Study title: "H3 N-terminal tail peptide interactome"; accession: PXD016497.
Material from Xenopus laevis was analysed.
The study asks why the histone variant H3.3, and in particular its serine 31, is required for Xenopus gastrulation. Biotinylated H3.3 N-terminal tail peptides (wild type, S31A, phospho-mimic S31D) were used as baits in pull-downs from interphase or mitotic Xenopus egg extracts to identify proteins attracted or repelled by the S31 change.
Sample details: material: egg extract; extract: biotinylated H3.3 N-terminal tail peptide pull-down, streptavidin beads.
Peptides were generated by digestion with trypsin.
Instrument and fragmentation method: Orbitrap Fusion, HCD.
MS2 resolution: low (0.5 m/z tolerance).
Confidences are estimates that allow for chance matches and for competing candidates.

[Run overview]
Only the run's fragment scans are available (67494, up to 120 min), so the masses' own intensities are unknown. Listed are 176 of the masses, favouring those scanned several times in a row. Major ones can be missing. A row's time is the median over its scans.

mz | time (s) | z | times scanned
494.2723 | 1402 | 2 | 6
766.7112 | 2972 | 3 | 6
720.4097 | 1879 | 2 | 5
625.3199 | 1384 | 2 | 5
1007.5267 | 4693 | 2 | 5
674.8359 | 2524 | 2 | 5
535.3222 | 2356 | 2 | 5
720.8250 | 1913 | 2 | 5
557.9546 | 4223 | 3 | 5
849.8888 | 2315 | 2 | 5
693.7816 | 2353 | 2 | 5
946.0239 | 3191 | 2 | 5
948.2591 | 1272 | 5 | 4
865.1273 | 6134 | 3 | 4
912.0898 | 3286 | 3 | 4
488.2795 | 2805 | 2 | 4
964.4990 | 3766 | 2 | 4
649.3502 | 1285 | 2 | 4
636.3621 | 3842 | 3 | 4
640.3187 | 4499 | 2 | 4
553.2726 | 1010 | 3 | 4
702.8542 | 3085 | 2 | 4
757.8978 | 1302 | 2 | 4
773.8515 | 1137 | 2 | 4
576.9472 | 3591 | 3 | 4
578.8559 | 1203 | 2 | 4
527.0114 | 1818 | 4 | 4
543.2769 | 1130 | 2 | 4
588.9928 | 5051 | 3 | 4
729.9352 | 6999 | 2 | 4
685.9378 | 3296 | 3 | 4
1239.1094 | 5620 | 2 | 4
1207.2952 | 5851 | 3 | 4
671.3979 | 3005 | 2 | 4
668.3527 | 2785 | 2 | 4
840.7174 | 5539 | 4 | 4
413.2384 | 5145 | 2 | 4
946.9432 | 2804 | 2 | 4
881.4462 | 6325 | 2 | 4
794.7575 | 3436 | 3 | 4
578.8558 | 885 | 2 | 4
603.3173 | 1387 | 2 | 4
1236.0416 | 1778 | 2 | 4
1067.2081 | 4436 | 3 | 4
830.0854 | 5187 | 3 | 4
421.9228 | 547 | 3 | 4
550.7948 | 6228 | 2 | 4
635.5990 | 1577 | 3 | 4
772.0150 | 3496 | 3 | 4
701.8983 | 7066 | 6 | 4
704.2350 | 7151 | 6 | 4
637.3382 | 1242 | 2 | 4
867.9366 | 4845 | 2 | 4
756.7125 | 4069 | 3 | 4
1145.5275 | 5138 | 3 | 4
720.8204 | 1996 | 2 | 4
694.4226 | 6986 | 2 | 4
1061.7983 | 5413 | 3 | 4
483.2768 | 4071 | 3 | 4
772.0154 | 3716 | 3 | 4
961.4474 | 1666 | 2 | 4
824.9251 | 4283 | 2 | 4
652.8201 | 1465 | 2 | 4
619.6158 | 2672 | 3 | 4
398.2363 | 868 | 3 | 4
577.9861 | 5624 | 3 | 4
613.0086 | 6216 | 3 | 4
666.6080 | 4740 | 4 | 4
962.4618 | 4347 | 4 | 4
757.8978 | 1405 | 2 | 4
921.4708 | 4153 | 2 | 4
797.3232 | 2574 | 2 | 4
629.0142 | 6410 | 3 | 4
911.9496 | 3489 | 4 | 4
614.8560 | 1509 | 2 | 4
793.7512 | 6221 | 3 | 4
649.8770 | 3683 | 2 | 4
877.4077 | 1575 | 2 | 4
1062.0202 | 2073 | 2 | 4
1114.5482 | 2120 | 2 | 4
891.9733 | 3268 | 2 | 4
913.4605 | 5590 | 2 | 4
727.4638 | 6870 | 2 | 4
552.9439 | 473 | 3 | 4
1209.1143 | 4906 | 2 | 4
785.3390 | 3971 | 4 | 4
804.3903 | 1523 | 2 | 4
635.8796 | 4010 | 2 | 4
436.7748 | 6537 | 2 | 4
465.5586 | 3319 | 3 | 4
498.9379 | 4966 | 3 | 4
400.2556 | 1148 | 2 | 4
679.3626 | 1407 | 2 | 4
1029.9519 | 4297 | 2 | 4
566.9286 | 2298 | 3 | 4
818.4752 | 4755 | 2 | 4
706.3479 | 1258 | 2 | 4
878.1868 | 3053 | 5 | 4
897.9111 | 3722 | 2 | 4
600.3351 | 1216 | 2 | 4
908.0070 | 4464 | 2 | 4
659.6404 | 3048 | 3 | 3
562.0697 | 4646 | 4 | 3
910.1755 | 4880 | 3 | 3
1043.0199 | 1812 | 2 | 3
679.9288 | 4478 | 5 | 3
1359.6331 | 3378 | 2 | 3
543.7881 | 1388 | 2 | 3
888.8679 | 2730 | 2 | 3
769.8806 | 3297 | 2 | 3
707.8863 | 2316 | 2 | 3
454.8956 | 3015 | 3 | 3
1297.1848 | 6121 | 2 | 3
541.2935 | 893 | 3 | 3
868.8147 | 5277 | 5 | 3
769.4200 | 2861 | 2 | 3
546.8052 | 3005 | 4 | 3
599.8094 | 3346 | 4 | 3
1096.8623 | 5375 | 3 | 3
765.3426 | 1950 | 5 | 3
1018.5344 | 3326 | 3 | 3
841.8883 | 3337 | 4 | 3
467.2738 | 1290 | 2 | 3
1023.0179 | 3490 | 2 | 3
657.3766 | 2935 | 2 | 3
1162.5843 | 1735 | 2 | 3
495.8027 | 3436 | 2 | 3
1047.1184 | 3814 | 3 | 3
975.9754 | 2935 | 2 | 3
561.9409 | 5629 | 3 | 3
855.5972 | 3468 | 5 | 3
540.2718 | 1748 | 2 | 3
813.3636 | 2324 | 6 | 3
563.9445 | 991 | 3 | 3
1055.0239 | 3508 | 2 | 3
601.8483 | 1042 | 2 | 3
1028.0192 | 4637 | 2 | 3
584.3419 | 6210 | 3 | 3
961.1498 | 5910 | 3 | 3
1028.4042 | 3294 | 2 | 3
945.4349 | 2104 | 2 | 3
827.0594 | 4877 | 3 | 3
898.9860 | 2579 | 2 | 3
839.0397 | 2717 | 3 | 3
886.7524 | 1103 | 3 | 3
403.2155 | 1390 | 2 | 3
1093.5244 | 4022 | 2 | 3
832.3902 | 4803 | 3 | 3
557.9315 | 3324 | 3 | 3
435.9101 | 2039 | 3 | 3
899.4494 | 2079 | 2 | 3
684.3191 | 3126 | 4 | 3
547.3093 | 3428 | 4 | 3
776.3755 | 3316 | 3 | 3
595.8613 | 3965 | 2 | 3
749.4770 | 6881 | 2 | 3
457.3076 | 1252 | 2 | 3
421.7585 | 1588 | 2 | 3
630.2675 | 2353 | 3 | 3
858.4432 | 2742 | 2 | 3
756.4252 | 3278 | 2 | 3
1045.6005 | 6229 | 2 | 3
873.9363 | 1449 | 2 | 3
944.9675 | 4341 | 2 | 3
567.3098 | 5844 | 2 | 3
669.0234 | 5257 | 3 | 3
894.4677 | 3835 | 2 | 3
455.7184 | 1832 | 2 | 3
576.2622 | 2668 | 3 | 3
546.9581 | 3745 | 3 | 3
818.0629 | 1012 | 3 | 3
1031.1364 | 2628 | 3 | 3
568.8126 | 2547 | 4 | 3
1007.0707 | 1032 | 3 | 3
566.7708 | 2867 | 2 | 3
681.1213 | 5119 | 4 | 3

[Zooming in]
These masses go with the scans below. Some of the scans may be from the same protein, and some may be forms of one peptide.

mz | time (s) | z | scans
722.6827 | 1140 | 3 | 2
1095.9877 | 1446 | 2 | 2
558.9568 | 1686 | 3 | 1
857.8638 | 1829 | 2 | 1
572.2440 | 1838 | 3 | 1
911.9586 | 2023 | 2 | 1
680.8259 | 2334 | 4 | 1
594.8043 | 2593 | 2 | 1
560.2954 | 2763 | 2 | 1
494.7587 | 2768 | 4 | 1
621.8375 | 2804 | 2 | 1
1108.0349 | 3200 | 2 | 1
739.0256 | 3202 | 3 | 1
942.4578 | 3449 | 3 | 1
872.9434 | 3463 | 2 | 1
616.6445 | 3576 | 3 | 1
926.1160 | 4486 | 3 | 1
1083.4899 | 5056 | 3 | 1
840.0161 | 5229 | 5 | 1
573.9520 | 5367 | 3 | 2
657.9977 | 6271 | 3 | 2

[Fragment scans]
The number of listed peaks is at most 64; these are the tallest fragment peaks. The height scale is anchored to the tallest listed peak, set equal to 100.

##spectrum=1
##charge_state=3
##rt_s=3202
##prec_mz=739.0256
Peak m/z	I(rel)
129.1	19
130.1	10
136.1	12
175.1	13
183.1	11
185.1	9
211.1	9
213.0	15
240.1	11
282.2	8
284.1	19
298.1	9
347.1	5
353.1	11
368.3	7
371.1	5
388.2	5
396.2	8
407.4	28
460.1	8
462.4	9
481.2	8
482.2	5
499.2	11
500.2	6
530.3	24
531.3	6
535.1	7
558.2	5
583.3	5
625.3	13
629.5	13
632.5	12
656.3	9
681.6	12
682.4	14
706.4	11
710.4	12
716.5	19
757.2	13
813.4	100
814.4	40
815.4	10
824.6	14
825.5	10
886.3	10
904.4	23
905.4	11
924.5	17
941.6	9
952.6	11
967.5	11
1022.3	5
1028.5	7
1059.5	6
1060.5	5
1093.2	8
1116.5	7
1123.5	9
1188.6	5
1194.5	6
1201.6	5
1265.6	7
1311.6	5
Labelled peaks:
  175.1 y1 +R
  530.3 y5
  629.5 y6 +V
  716.5 y7 +S
  813.4 y8 +P
  407.4 y8(2+)
  941.6 y9 +Q
  1028.5 y10 +S
  1311.6 y13 +PDA
  656.3 y13(2+)
  460.1 b5
  757.2 b8 +PEA
  904.4 b9 +F
  1116.5 b11 +PD
  924.5 y9-17
  240.1 b3-18
  886.3 b9-18
  531.3 y5 isotope
  814.4 y8 isotope
  905.4 b9 isotope
First choice: IGSSDPEAFPDASQPSVGQVAR
Certainty: very strong, 99%

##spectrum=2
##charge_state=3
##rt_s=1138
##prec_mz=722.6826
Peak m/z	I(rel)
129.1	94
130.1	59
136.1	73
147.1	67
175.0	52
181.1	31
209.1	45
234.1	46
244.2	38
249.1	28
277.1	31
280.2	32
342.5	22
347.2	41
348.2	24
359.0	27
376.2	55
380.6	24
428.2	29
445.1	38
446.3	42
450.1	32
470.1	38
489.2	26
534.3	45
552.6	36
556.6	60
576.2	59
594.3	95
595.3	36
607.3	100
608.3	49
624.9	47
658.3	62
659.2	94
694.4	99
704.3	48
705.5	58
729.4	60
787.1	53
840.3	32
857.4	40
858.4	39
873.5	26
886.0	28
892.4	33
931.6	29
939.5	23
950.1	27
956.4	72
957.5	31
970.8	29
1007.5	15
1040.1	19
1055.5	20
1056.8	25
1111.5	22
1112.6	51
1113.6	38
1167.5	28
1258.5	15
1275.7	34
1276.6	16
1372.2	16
Labelled peaks:
  175.0 y1 +R
  470.1 y4 +HTG
  729.4 y7 +SGD
  857.4 y8 +Q
  956.4 y9 +V
  1055.5 y10 +V
  1112.6 y11 +G
  1275.7 y12 +Y
  787.1 y15(2+) +PSI
  209.1 b2 +AH
  280.2 b3 +A
  594.3 b6 +AQD
  446.3 b9(2+) +PSI
  1111.5 b11 +YG
  1258.5 y12-17
  873.5 b9-18
  181.1 a2
  556.6 b11(2+) or y11(2+)
  136.1 immonium Y
  595.3 b6 isotope
  957.5 y9 isotope
  1113.6 y11 isotope
  1276.6 y12 isotope
First choice: AHAAQDPSIYGVVQSGDHTGR
Certainty: very strong, 99%

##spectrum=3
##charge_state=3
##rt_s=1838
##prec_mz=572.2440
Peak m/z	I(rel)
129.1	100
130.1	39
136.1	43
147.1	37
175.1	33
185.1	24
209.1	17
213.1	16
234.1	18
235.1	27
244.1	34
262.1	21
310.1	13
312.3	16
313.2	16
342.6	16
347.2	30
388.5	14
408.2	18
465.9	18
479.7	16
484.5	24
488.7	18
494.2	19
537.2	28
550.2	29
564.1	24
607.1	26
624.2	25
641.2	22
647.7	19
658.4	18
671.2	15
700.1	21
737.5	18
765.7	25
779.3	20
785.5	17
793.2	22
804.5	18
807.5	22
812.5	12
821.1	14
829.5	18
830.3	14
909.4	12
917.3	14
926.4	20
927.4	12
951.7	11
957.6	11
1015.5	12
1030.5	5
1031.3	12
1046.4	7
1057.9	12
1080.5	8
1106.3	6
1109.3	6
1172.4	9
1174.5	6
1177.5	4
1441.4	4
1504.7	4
Labelled peaks:
  147.1 y1 +K
  408.2 y3 +NF
  537.2 y4 +E
  700.1 y5 +Y
  829.5 y6 +E
  926.4 y7 +P
  1172.4 y9 +DM
  765.7 y12(2+) +GYH
  658.4 b6
  1015.5 b9 +MPE
  129.1 y1-18
  909.4 y7-17
  641.2 b6-17
  136.1 immonium Y
  927.4 y7 isotope
First choice: NAGYHDMPEYENFK
Certainty: very strong, 99%

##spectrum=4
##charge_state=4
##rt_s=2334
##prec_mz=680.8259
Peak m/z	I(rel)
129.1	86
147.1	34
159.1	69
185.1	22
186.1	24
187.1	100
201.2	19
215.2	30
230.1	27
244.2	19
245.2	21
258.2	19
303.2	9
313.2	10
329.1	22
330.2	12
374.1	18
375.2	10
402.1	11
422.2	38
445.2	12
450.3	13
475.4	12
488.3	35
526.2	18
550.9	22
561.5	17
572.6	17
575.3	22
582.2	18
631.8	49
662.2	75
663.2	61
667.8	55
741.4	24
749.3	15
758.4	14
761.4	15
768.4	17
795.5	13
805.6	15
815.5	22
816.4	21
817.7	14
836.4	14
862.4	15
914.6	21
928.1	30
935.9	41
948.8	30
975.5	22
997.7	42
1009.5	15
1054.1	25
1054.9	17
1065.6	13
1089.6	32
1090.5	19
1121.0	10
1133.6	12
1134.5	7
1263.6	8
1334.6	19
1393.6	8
Labelled peaks:
  147.1 y1 +K
  662.2 y5
  749.3 y6 +S
  975.5 y8 +PE
  488.3 y8(2+)
  1133.6 y10 +SA
  631.8 y11(2+) +E
  1393.6 y12 +M
  761.4 y13(2+) +K
  997.7 y17(2+)
  1054.1 y18(2+) +I
  1089.6 y19(2+) +A
  836.4 y22(3+) +DNV
  215.2 b2 +TL
  129.1 y1-18
  258.2 y2-18
  526.2 b5-17
  187.1 a2
  1134.5 y10 isotope
First choice: TLDNVAIVDEEKMESAPESEKEEK
Certainty: very strong, 99%

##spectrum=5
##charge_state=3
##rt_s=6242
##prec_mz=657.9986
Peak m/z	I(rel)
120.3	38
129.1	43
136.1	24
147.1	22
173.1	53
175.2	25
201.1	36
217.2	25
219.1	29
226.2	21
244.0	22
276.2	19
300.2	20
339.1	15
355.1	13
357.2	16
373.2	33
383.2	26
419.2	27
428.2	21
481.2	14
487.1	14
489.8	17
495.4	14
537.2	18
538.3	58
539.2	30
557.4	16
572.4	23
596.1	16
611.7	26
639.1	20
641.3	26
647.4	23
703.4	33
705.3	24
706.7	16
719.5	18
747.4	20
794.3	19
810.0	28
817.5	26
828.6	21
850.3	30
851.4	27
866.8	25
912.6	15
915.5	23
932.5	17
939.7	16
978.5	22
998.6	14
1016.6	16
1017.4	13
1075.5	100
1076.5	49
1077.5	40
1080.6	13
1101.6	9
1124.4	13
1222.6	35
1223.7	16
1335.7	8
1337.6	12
Labelled peaks:
  175.2 y1 +R
  572.4 y4 +FHL
  703.4 y5 +M
  850.3 y6 +F
  978.5 y7 +Q
  489.8 y7(2+)
  1075.5 y8 +P
  538.3 y8(2+)
  1222.6 y9 +F
  611.7 y9(2+)
  1335.7 y10 +L
  201.1 b2 +LS
  173.1 a2
  120.3 immonium F
  1076.5 y8 isotope
  1223.7 y9 isotope
First choice: LSDSFSLFPQFMFHLR
Certainty: very strong, 99%

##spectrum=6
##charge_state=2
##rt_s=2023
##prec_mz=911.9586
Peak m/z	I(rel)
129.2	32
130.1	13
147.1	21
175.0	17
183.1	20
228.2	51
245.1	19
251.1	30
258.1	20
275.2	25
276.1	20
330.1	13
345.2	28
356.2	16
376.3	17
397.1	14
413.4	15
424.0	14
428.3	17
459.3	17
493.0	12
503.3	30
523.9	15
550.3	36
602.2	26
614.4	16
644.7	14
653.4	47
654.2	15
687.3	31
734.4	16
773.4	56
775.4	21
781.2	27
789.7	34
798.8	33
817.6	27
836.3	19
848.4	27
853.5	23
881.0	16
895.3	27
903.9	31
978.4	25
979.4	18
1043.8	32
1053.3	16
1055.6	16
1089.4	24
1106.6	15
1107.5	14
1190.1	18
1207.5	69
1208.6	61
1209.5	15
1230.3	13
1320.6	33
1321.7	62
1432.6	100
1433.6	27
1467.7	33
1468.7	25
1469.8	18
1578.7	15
Labelled peaks:
  147.1 y1 +K
  275.2 y2 +Q
  376.3 y3 +T
  550.3 y5 +SS
  687.3 y6 +H
  978.4 y8 +YQ
  1106.6 y9 +Q
  1207.5 y10 +T
  1320.6 y11 +L
  1467.7 y12 +F
  734.4 y12(2+)
  798.8 y13(2+) +Q
  228.2 b3 +GAV
  356.2 b4 +Q
  503.3 b5 +F
  258.1 y2-17
  1089.4 y9-17
  1578.7 y13-17
  129.2 b2 or y1-18
  979.4 y8 isotope
  1208.6 y10 isotope
  1468.7 y12 isotope
First choice: GAVQFLTQYQHSSTQK
Certainty: very strong, 99%

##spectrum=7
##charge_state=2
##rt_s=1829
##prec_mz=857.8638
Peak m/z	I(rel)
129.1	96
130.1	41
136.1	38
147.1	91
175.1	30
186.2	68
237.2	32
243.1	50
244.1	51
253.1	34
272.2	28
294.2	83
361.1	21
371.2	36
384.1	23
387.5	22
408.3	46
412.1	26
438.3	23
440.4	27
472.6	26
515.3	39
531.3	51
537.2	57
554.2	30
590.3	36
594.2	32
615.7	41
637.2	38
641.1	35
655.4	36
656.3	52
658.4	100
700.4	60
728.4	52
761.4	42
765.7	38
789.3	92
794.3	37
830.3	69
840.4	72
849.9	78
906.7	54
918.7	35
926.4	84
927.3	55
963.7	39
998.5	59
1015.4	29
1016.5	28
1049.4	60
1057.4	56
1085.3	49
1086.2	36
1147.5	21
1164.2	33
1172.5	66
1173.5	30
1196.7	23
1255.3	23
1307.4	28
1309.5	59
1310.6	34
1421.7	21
Same neutral mass as scan 3, at another charge and at about the same time. Shared peaks include that scan's b9, y1, y3, y4, y5, y7, y9 and y12(2+).
Labelled peaks:
  147.1 y1 +K
  294.2 y2 +F
  408.3 y3 +N
  537.2 y4 +E
  700.4 y5 +Y
  926.4 y7 +PE
  1057.4 y8 +M
  1172.5 y9 +D
  1309.5 y10 +H
  655.4 y10(2+)
  765.7 y12(2+) +GY
  186.2 b2 +NA
  243.1 b3 +G
  658.4 b6 +YHD
  789.3 b7 +M
  1015.4 b9 +PE
  1307.4 b11 +YE
  1421.7 b12 +N
  129.1 y1-18
  136.1 immonium Y
  927.3 y7 isotope
  1173.5 y9 isotope
  1310.6 y10 isotope
First choice: NAGYHDMPEYENFK
Certainty: very strong, 99%

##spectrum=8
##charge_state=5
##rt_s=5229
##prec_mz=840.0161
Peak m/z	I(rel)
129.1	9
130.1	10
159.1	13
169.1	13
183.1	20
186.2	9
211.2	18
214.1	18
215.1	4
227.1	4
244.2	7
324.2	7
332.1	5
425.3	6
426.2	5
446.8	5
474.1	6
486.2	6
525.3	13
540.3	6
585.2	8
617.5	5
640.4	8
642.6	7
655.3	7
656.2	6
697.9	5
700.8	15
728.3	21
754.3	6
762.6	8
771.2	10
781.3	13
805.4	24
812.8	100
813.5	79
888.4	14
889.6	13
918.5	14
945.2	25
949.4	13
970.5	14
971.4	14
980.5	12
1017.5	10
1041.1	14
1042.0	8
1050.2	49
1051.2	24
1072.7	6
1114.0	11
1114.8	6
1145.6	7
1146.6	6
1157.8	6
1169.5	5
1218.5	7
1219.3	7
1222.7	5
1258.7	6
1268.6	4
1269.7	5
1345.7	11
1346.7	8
Labelled peaks:
  525.3 y4
  640.4 y5 +D
  771.2 y6 +M
  918.5 y7 +F
  1017.5 y8 +V
  1145.6 y9 +Q
  1258.7 y10 +L
  1345.7 y11 +S
  888.4 y15(2+)
  945.2 y16(2+) +L
  1050.2 y18(2+) +PI
  700.8 y18(3+)
  1114.0 y20(2+) +GA
  1157.8 y21(2+) +S
  214.1 b2 +VN
  1268.6 b11
  813.5 b14(2+) +NWG
  129.1 y1-18
  130.1 y1-17
  754.3 y6-17
  186.2 a2
  159.1 immonium W
  1146.6 y9 isotope
  1346.7 y11 isotope
First choice: VNPSQTHNNLYNWGQESGAPILTDDVSLQVFMDHLKK
Certainty: strong, 90%

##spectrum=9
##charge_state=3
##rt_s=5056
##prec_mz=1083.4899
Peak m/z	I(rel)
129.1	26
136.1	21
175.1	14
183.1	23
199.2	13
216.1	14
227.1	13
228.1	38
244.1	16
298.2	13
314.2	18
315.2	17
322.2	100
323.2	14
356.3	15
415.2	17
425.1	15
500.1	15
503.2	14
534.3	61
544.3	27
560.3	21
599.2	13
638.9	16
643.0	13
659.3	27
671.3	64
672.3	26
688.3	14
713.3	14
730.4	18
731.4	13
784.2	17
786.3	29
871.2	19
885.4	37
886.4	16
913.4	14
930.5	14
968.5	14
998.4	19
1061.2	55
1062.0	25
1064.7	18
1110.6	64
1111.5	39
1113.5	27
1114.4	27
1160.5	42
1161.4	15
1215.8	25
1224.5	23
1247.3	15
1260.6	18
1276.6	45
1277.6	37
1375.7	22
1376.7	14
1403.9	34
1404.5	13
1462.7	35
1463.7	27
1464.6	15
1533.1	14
Labelled peaks:
  175.1 y1 +R
  322.2 y2 +F
  534.3 y4 +PD
  671.3 y5 +H
  786.3 y6 +D
  885.4 y7 +V
  998.4 y8 +I
  1113.5 y9 +D
  1276.6 y10 +Y
  638.9 y10(2+)
  1375.7 y11 +V
  688.3 y11(2+)
  1462.7 y12 +S
  1061.2 y18(2+)
  1110.6 y19(2+) +V
  1160.5 y20(2+) +V
  1224.5 y21(2+) +E
  1403.9 y25(2+)
  228.1 b2 +LN
  730.4 b7
  298.2 b3-17
  425.1 b4-18
  784.2 b8-17
  913.4 b9-17
  415.2 a4
  500.1 b5 or y8(2+)
  713.3 b7-17 or b14-18(2+)
  136.1 immonium Y
  672.3 y5 isotope
  886.4 y7 isotope
  1277.6 y10 isotope
  1376.7 y11 isotope
  1463.7 y12 isotope
First choice: LNSQGDDAEVVGEEEDVSVYDIVDHPDFR
Certainty: very strong, 99%

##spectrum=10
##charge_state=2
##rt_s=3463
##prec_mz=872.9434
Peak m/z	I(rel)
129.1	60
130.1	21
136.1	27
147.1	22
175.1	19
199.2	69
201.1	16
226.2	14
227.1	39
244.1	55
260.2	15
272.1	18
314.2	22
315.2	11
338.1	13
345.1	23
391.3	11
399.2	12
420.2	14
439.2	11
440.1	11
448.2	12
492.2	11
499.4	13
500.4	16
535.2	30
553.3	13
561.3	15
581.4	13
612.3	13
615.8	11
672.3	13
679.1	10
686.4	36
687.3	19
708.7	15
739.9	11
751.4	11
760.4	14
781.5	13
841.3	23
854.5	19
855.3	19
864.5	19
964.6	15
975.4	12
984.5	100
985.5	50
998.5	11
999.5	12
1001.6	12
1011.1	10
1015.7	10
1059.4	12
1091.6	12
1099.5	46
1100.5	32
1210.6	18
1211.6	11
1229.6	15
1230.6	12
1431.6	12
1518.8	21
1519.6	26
Labelled peaks:
  147.1 y1 +K
  260.2 y2 +L
  686.4 y6
  984.5 y9 +PSN
  1099.5 y10 +D
  1431.6 y13 +CTQ
  1518.8 y14 +S
  227.1 b2 +II
  314.2 b3 +S
  1059.4 b10
  129.1 y1-18
  1210.6 y11-17
  399.2 b4-18
  841.3 b8-17
  199.2 a2
  687.3 y6 isotope
  985.5 y9 isotope
  1100.5 y10 isotope
  1211.6 y11-17 isotope
First choice: IISCTQDPSNPSELLK
Certainty: strong, 90%

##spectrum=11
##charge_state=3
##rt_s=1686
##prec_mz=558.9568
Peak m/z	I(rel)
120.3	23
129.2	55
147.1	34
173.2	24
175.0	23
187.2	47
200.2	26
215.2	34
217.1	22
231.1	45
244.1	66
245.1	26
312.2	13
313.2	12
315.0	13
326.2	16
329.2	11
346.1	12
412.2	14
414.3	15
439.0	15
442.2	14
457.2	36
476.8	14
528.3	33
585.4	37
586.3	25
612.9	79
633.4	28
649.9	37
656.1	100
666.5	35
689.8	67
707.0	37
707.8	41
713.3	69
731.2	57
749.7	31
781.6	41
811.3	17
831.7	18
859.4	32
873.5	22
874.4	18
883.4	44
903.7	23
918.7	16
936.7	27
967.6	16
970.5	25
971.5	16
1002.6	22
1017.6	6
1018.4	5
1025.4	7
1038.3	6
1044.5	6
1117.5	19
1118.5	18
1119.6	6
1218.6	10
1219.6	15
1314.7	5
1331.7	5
Labelled peaks:
  147.1 y1 +K
  873.5 y7
  1117.5 y9 +DE
  1218.6 y10 +T
  1331.7 y11 +L
  666.5 y11(2+)
  731.2 y12(2+) +E
  781.6 y13(2+) +T
  215.2 b2 +IT
  457.2 b4 +EL
  1314.7 y11-17
  326.2 b3-18
  187.2 a2
  1002.6 y8 or b9
First choice: ITELTDEEAERLQK
Certainty: very strong, 99%

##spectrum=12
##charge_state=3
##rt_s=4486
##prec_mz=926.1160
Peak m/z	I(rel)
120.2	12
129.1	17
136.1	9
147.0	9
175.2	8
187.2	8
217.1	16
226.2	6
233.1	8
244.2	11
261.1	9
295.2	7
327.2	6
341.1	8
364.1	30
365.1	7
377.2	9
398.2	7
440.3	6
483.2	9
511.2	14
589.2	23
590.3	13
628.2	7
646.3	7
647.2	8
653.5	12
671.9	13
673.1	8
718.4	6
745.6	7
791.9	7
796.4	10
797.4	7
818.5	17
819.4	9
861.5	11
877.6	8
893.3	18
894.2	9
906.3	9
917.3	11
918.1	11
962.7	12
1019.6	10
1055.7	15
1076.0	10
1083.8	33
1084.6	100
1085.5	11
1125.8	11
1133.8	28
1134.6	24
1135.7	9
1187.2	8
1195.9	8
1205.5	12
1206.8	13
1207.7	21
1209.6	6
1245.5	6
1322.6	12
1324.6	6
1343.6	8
Labelled peaks:
  147.0 y1 +K
  261.1 y2 +N
  398.2 y3 +H
  796.4 y6 +FNH
  1209.6 y10
  1322.6 y11 +L
  861.5 y15(2+)
  962.7 y17(2+) +SD
  1083.8 y20(2+) +GGE
  1133.8 y21(2+) +V
  217.1 b2 +TD
  364.1 b3 +F
  511.2 b4 +F
  877.6 b24(3+)
  129.1 y1-18
  244.2 y2-17
  483.2 a4
  1055.7 y19(2+) or b20-18(2+)
  120.2 immonium F
  365.1 b3 isotope
  797.4 y6 isotope
First choice: TDFFVGGESDAAEKLITQAFNHHNK
Certainty: very strong, 99%

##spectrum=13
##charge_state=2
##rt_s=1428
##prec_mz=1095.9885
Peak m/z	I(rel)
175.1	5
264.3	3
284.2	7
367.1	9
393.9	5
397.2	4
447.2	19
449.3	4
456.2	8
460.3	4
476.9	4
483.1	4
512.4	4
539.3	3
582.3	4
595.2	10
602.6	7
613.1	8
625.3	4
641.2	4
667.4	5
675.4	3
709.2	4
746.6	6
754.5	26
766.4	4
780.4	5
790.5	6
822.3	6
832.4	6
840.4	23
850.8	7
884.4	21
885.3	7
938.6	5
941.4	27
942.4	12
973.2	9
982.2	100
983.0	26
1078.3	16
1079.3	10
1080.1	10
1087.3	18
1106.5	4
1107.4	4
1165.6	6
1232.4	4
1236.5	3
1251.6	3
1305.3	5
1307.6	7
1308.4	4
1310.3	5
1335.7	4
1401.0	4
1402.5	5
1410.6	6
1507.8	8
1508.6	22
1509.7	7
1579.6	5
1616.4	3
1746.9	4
Labelled peaks:
  175.1 y1 +R
  447.2 y4 +GSQ
  884.4 y9
  941.4 y10 +G
  1078.3 y11 +H
  1165.6 y12 +S
  1236.5 y13 +A
  1410.6 y15 +SS
  1507.8 y16 +P
  754.5 y16(2+)
  982.2 y21(2+)
  397.2 b4
  512.4 b5 +D
  613.1 b6 +T
  1307.6 b14
  973.2 y21-18(2+)
  595.2 b6-18
  1232.4 b13-18
  840.4 a9 or y18(2+)
  885.3 y9 isotope
  942.4 y10 isotope
  1079.3 y11 isotope
  1308.4 b14 isotope
First choice: (ac)-ADPADTAPSSASHGPPAGDGSQR
Certainty: very strong, 99%

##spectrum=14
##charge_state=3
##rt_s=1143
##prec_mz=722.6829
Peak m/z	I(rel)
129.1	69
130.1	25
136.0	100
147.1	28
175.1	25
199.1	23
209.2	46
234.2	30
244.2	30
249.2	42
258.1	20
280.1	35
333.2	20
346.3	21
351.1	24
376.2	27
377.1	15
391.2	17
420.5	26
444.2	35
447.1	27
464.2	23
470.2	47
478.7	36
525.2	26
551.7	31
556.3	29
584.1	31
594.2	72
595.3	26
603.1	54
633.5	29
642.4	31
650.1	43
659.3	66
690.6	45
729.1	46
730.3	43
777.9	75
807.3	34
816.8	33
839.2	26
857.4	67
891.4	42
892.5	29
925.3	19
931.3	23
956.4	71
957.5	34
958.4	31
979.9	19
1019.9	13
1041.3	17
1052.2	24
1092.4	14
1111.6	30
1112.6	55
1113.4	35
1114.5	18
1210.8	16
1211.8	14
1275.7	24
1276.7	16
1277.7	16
The same precursor as scan 2 and at about the same time. Shared peaks include that scan's b6, b11, y1, y4, y8, y9, y11 and y12.
Labelled peaks:
  175.1 y1 +R
  333.2 y3 +TG
  470.2 y4 +H
  642.4 y6 +GD
  857.4 y8 +QS
  956.4 y9 +V
  478.7 y9(2+)
  1112.6 y11 +GV
  1275.7 y12 +Y
  525.2 y15(3+) +PSI
  979.9 y19(2+)
  209.2 b2 +AH
  280.1 b3 +A
  351.1 b4 +A
  594.2 b6 +QD
  346.3 b7(2+) +P
  891.4 b9 +SI
  1111.6 b11 +YG
  556.3 b11(2+)
  136.0 immonium Y
  595.3 b6 isotope
  892.5 b9 isotope
  957.5 y9 isotope
  1113.4 y11 isotope
  1276.7 y12 isotope
First choice: AHAAQDPSIYGVVQSGDHTGR
Certainty: very strong, 99%

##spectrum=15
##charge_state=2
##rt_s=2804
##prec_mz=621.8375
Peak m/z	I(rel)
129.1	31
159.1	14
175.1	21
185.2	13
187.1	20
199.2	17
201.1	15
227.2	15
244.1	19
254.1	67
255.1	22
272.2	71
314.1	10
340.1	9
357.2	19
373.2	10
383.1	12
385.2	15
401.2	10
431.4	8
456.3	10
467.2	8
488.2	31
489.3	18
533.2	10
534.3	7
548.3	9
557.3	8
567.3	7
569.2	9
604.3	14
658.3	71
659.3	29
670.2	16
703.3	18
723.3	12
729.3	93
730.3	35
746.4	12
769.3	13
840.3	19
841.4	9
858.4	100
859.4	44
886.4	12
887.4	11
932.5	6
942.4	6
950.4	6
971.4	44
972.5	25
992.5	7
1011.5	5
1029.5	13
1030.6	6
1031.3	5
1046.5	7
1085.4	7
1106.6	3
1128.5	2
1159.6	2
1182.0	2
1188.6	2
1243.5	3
Labelled peaks:
  175.1 y1 +R
  272.2 y2 +P
  401.2 y3 +E
  488.2 y4 +S
  658.3 y6 +GI
  729.3 y7 +A
  858.4 y8 +E
  971.4 y9 +L
  159.1 b2 +AS
  385.2 b4 +LL
  383.1 y3-18
  840.3 y8-18
  567.3 b6-18
  244.1 a3
  357.2 a4
  557.3 a6
  254.1 b3-18 or y2-18
  659.3 y6 isotope
  730.3 y7 isotope
  841.4 y8-18 isotope
  859.4 y8 isotope
  972.5 y9 isotope
First choice: ASLLEAGISEPR
Certainty: very strong, 99%

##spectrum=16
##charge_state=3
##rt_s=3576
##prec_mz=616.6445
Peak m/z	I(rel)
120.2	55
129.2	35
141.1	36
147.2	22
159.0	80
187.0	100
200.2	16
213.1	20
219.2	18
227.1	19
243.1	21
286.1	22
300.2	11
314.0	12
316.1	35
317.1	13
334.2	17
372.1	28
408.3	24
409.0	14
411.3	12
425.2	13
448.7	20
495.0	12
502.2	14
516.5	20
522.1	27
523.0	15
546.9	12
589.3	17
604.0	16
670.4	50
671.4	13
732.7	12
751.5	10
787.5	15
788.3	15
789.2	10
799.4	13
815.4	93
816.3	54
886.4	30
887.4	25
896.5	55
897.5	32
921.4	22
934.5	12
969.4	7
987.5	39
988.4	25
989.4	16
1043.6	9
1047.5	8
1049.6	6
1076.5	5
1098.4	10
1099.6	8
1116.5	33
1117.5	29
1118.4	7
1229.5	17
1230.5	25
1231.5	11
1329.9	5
Labelled peaks:
  147.2 y1 +K
  502.2 y4 +HAF
  589.3 y5 +S
  815.4 y7 +PE
  408.3 y7(2+)
  886.4 y8 +A
  987.5 y9 +T
  1116.5 y10 +E
  1229.5 y11 +L
  187.0 b2 +GE
  286.1 b3 +V
  129.2 y1-18
  969.4 y9-18
  159.0 a2
  120.2 immonium F
  816.3 y7 isotope
  988.4 y9 isotope
  1117.5 y10 isotope
First choice: GEVFSVLETAPESHAFK
Certainty: very strong, 99%

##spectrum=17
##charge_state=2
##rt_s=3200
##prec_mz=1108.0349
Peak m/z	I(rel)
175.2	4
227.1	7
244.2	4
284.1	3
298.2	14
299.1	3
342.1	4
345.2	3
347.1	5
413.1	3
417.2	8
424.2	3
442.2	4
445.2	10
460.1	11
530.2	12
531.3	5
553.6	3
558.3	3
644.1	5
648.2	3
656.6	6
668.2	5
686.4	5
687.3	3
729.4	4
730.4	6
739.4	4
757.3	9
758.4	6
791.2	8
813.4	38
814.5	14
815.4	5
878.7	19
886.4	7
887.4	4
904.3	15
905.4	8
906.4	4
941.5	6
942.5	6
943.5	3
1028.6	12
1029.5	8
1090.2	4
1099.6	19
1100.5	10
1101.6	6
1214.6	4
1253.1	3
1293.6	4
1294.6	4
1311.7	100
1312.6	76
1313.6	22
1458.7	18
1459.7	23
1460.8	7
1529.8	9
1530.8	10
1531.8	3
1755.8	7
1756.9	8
Same neutral mass as scan 1, in a different charge state and at about the same time. Shared peaks include that scan's b8, b9, y1, y5, y8, y9, y10 and y13.
Labelled peaks:
  175.2 y1 +R
  530.2 y5
  813.4 y8 +PSV
  941.5 y9 +Q
  1028.6 y10 +S
  1099.6 y11 +A
  1214.6 y12 +D
  1311.7 y13 +P
  1458.7 y14 +F
  1529.8 y15 +A
  1755.8 y17 +PE
  878.7 y17(2+)
  460.1 b5
  686.4 b7 +PE
  757.3 b8 +A
  904.3 b9 +F
  1293.6 y13-18
  1294.6 y13-17
  442.2 b5-18
  668.2 b7-18
  739.4 b8-18
  886.4 b9-18
  729.4 a8
  531.3 y5 isotope
  687.3 b7 isotope
  814.5 y8 isotope
  887.4 b9-18 isotope
  905.4 b9 isotope
  1029.5 y10 isotope
  1100.5 y11 isotope
  1312.6 y13 isotope
  1530.8 y15 isotope
  1756.9 y17 isotope
First choice: IGSSDPEAFPDASQPSVGQVAR
Certainty: very strong, 99%

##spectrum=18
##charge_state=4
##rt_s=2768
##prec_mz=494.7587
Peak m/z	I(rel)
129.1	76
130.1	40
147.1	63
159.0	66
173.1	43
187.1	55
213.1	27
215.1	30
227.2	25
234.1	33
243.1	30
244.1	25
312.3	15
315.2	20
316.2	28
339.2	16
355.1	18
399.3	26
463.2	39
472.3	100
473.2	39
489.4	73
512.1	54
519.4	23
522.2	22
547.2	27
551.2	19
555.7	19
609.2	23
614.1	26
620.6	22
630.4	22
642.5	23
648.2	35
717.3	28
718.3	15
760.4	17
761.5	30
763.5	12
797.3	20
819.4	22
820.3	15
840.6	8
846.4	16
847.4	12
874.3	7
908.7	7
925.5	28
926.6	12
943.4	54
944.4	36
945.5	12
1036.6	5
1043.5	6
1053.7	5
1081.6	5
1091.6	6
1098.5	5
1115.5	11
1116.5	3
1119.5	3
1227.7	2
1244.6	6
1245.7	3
Relative to scan 16, this peptide measures about 128.09 Da heavier. Shared peaks include scan 16's b2 and y1. Moved by the same mass, divided by the ion's charge: that scan's y5 to 717.3 (y6 here), y7 to 943.4 (y8 here), y7(2+) to 472.3 (y8(2+) here), y9 to 1115.5 (y10 here), y10 to 1244.6 (y11 here).
Labelled peaks:
  147.1 y1 +K
  717.3 y6
  846.4 y7 +E
  943.4 y8 +P
  472.3 y8(2+)
  339.2 y9(3+) +A
  1115.5 y10 +T
  1244.6 y11 +E
  187.1 b2 +GE
  129.1 y1-18
  925.5 y8-18
  1098.5 y10-17
  1227.7 y11-17
  763.5 y14-18(2+)
  159.0 a2
  630.4 y5 or b12(2+)
  718.3 y6 isotope
  926.6 y8-18 isotope
  944.4 y8 isotope
  1116.5 y10 isotope
  1245.7 y11 isotope
First choice: GEVFSVLETAPESHAFKK
Certainty: very strong, 99%

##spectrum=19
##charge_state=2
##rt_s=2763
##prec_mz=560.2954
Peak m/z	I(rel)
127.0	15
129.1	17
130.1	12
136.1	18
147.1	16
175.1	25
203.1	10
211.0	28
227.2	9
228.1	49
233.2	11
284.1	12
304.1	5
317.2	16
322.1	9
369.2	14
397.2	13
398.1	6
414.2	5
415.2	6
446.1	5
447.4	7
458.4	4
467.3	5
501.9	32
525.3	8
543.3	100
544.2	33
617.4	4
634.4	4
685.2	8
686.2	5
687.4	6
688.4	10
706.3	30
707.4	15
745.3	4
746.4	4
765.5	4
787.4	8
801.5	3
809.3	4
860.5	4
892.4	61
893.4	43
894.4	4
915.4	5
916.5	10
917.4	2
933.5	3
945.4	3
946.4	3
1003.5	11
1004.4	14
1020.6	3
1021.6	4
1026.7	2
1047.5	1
Labelled peaks:
  147.1 y1 +K
  317.2 y3 +GI
  446.1 y4 +E
  543.3 y5 +P
  706.3 y6 +Y
  892.4 y7 +W
  1020.6 y8 +Q
  228.1 b2 +VQ
  414.2 b3 +W
  860.5 b7
  129.1 y1-18
  525.3 y5-18
  1003.5 y8-17
  501.9 y8-18(2+)
  211.0 b2-17
  397.2 b3-17
  136.1 immonium Y
  544.2 y5 isotope
  707.4 y6 isotope
  893.4 y7 isotope
First choice: VQWYPEGIK
Certainty: very strong, 99%

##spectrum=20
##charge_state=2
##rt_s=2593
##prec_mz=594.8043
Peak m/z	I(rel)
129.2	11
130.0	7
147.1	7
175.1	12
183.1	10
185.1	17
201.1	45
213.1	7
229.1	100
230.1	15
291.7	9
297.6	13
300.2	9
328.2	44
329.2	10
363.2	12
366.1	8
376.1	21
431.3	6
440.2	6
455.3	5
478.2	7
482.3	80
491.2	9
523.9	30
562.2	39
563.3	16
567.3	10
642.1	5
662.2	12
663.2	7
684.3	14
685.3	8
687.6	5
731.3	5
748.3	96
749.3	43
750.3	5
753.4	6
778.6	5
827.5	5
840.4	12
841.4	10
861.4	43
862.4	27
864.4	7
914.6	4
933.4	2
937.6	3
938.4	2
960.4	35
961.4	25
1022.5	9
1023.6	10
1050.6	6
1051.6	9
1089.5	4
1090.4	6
Labelled peaks:
  175.1 y1 +R
  376.1 y3 +NS
  491.2 y4 +D
  562.2 y5 +A
  748.3 y6 +W
  861.4 y7 +I
  431.3 y7(2+)
  960.4 y8 +V
  1089.5 y9 +E
  229.1 b2 +VE
  328.2 b3 +V
  731.3 y6-17
  201.1 a2
  300.2 a3
  563.3 y5 isotope
  749.3 y6 isotope
  862.4 y7 isotope
  961.4 y8 isotope
First choice: VEVIWADNSR
Certainty: very strong, 99%

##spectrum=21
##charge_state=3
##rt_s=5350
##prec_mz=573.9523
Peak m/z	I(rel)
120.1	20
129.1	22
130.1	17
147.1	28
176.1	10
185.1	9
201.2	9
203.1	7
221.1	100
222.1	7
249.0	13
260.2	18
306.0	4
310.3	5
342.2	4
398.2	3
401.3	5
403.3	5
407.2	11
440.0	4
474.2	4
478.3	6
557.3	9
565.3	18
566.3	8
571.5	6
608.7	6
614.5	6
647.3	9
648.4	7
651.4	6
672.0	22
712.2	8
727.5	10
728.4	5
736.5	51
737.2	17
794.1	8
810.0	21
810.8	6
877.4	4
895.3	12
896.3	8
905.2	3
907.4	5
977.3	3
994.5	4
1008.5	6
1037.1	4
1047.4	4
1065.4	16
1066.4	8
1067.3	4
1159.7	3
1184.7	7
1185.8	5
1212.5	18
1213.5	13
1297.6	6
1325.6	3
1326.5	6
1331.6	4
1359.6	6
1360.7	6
Labelled peaks:
  147.1 y1 +K
  260.2 y2 +I
  407.2 y3 +F
  478.3 y4 +A
  565.3 y5 +S
  712.2 y6 +F
  614.5 y10(2+)
  672.0 y11(2+) +D
  736.5 y12(2+) +E
  810.0 y13(2+) +F
  249.0 b2 +TF
  895.3 b7
  1008.5 b8 +L
  129.1 y1-18
  1325.6 y11-17
  727.5 y12-18(2+)
  877.4 b7-18
  221.1 a2
  120.1 immonium F
  566.3 y5 isotope
  896.3 b7 isotope
First choice: TFEDRMDLFSAFIK
Certainty: very strong, 99%

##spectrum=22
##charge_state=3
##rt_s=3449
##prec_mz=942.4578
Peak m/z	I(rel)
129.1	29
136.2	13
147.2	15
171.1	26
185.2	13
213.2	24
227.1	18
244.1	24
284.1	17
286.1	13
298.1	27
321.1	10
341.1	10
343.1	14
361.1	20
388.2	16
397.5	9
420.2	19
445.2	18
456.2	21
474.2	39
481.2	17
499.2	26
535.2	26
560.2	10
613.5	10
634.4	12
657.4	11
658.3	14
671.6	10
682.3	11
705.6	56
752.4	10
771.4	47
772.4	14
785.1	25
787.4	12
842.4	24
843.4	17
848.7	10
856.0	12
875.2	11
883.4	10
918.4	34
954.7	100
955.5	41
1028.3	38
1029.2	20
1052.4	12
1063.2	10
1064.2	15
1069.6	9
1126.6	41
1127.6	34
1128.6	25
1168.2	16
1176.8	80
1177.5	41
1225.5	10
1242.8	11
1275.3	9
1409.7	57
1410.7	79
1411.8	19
Labelled peaks:
  147.2 y1 +K
  321.1 y3 +SS
  420.2 y4 +V
  535.2 y5 +D
  634.4 y6 +V
  842.4 y8 +AH
  1069.6 y10 +QV
  1126.6 y11 +G
  613.5 y12(2+) +V
  1409.7 y14 +PS
  705.6 y14(2+)
  848.7 y17(2+) +ASQ
  954.7 y19(2+) +PD
  752.4 y22(3+) +EAF
  1176.8 y23(2+) +P
  171.1 b2 +IG
  474.2 b5 +STD
  918.4 b9
  129.1 y1-18
  341.1 b4-18
  456.2 b5-18
  682.3 b7-18
  771.4 y7 or b8
  1028.3 y20(2+) or b21(2+)
  843.4 y8 isotope
  1127.6 y11 isotope
First choice: IGSTDPEAFPDASQPSVGQVAHVDVSSK
Certainty: very strong, 99%

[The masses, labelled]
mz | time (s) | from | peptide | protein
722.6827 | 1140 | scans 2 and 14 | AHAAQDPSIYGVVQSGDHTGR | a variant or close relative of (E3-independent) E2 ubiquitin-conjugating enzyme (A0A8J1LUY0)
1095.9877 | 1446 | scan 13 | (ac)-ADPADTAPSSASHGPPAGDGSQR | a variant or close relative of (E3-independent) E2 ubiquitin-conjugating enzyme (A0A8J1LUY0)
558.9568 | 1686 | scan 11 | ITELTDEEAERLQK | Nuclear migration protein nudC (A0A974HVR8)
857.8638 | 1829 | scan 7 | NAGYHDMPEYENFK | sec23a.S
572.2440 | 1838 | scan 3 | NAGYHDMPEYENFK | sec23a.S
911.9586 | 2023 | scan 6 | GAVQFLTQYQHSSTQK | a variant or close relative of sec23a.S
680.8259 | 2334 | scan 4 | TLDNVAIVDEEKMESAPESEKEEK | (E3-independent) E2 ubiquitin-conjugating enzyme (A0A8J1LUY0)
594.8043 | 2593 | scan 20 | VEVIWADNSR | (E3-independent) E2 ubiquitin-conjugating enzyme (A0A8J1LUY0)
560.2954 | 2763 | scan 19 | VQWYPEGIK | (E3-independent) E2 ubiquitin-conjugating enzyme (A0A8J1LUY0)
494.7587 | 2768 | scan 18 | GEVFSVLETAPESHAFKK | (E3-independent) E2 ubiquitin-conjugating enzyme (A0A8J1LUY0)
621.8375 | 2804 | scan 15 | ASLLEAGISEPR | (E3-independent) E2 ubiquitin-conjugating enzyme (A0A8J1LUY0)
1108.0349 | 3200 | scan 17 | IGSSDPEAFPDASQPSVGQVAR | (E3-independent) E2 ubiquitin-conjugating enzyme (A0A8J1LUY0)
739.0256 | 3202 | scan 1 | IGSSDPEAFPDASQPSVGQVAR | (E3-independent) E2 ubiquitin-conjugating enzyme (A0A8J1LUY0)
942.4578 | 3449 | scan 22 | IGSTDPEAFPDASQPSVGQVAHVDVSSK | a variant or close relative of (E3-independent) E2 ubiquitin-conjugating enzyme (A0A8J1LUY0)
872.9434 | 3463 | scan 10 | IISCTQDPSNPSELLK | (E3-independent) E2 ubiquitin-conjugating enzyme (A0A8J1LUY0)
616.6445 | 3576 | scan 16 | GEVFSVLETAPESHAFK | (E3-independent) E2 ubiquitin-conjugating enzyme (A0A8J1LUY0)
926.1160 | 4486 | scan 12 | TDFFVGGESDAAEKLITQAFNHHNK | Nuclear migration protein nudC (A0A974HVR8)
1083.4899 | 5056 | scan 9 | LNSQGDDAEVVGEEEDVSVYDIVDHPDFR | a variant or close relative of (E3-independent) E2 ubiquitin-conjugating enzyme (A0A8J1LUY0)
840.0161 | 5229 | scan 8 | VNPSQTHNNLYNWGQESGAPILTDDVSLQVFMDHLKK | sec23a.S
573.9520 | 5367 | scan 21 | TFEDRMDLFSAFIK | (E3-independent) E2 ubiquitin-conjugating enzyme (A0A8J1LUY0)
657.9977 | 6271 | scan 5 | LSDSFSLFPQFMFHLR | a variant or close relative of sec23a.S

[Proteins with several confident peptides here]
- Scans 1, 2, 4, 9, 10, 13, 14, 15, 16, 17, 18, 19, 20, 21 and 22: 13 peptides of (E3-independent) E2 ubiquitin-conjugating enzyme (LOC108701130, A0A8J1LUY0) or of its close relatives.
- Scans 3, 5, 6, 7 and 8: 4 peptides of Protein transport protein SEC23 (sec23a.S, A0A1L8G1U5) or of its close relatives.
- Scans 11 and 12: 2 peptides of Nuclear migration protein nudC (XELAEV_18015072mg, A0A974HVR8). These scans cover residues 84-108 and 145-158 of its 371 residues.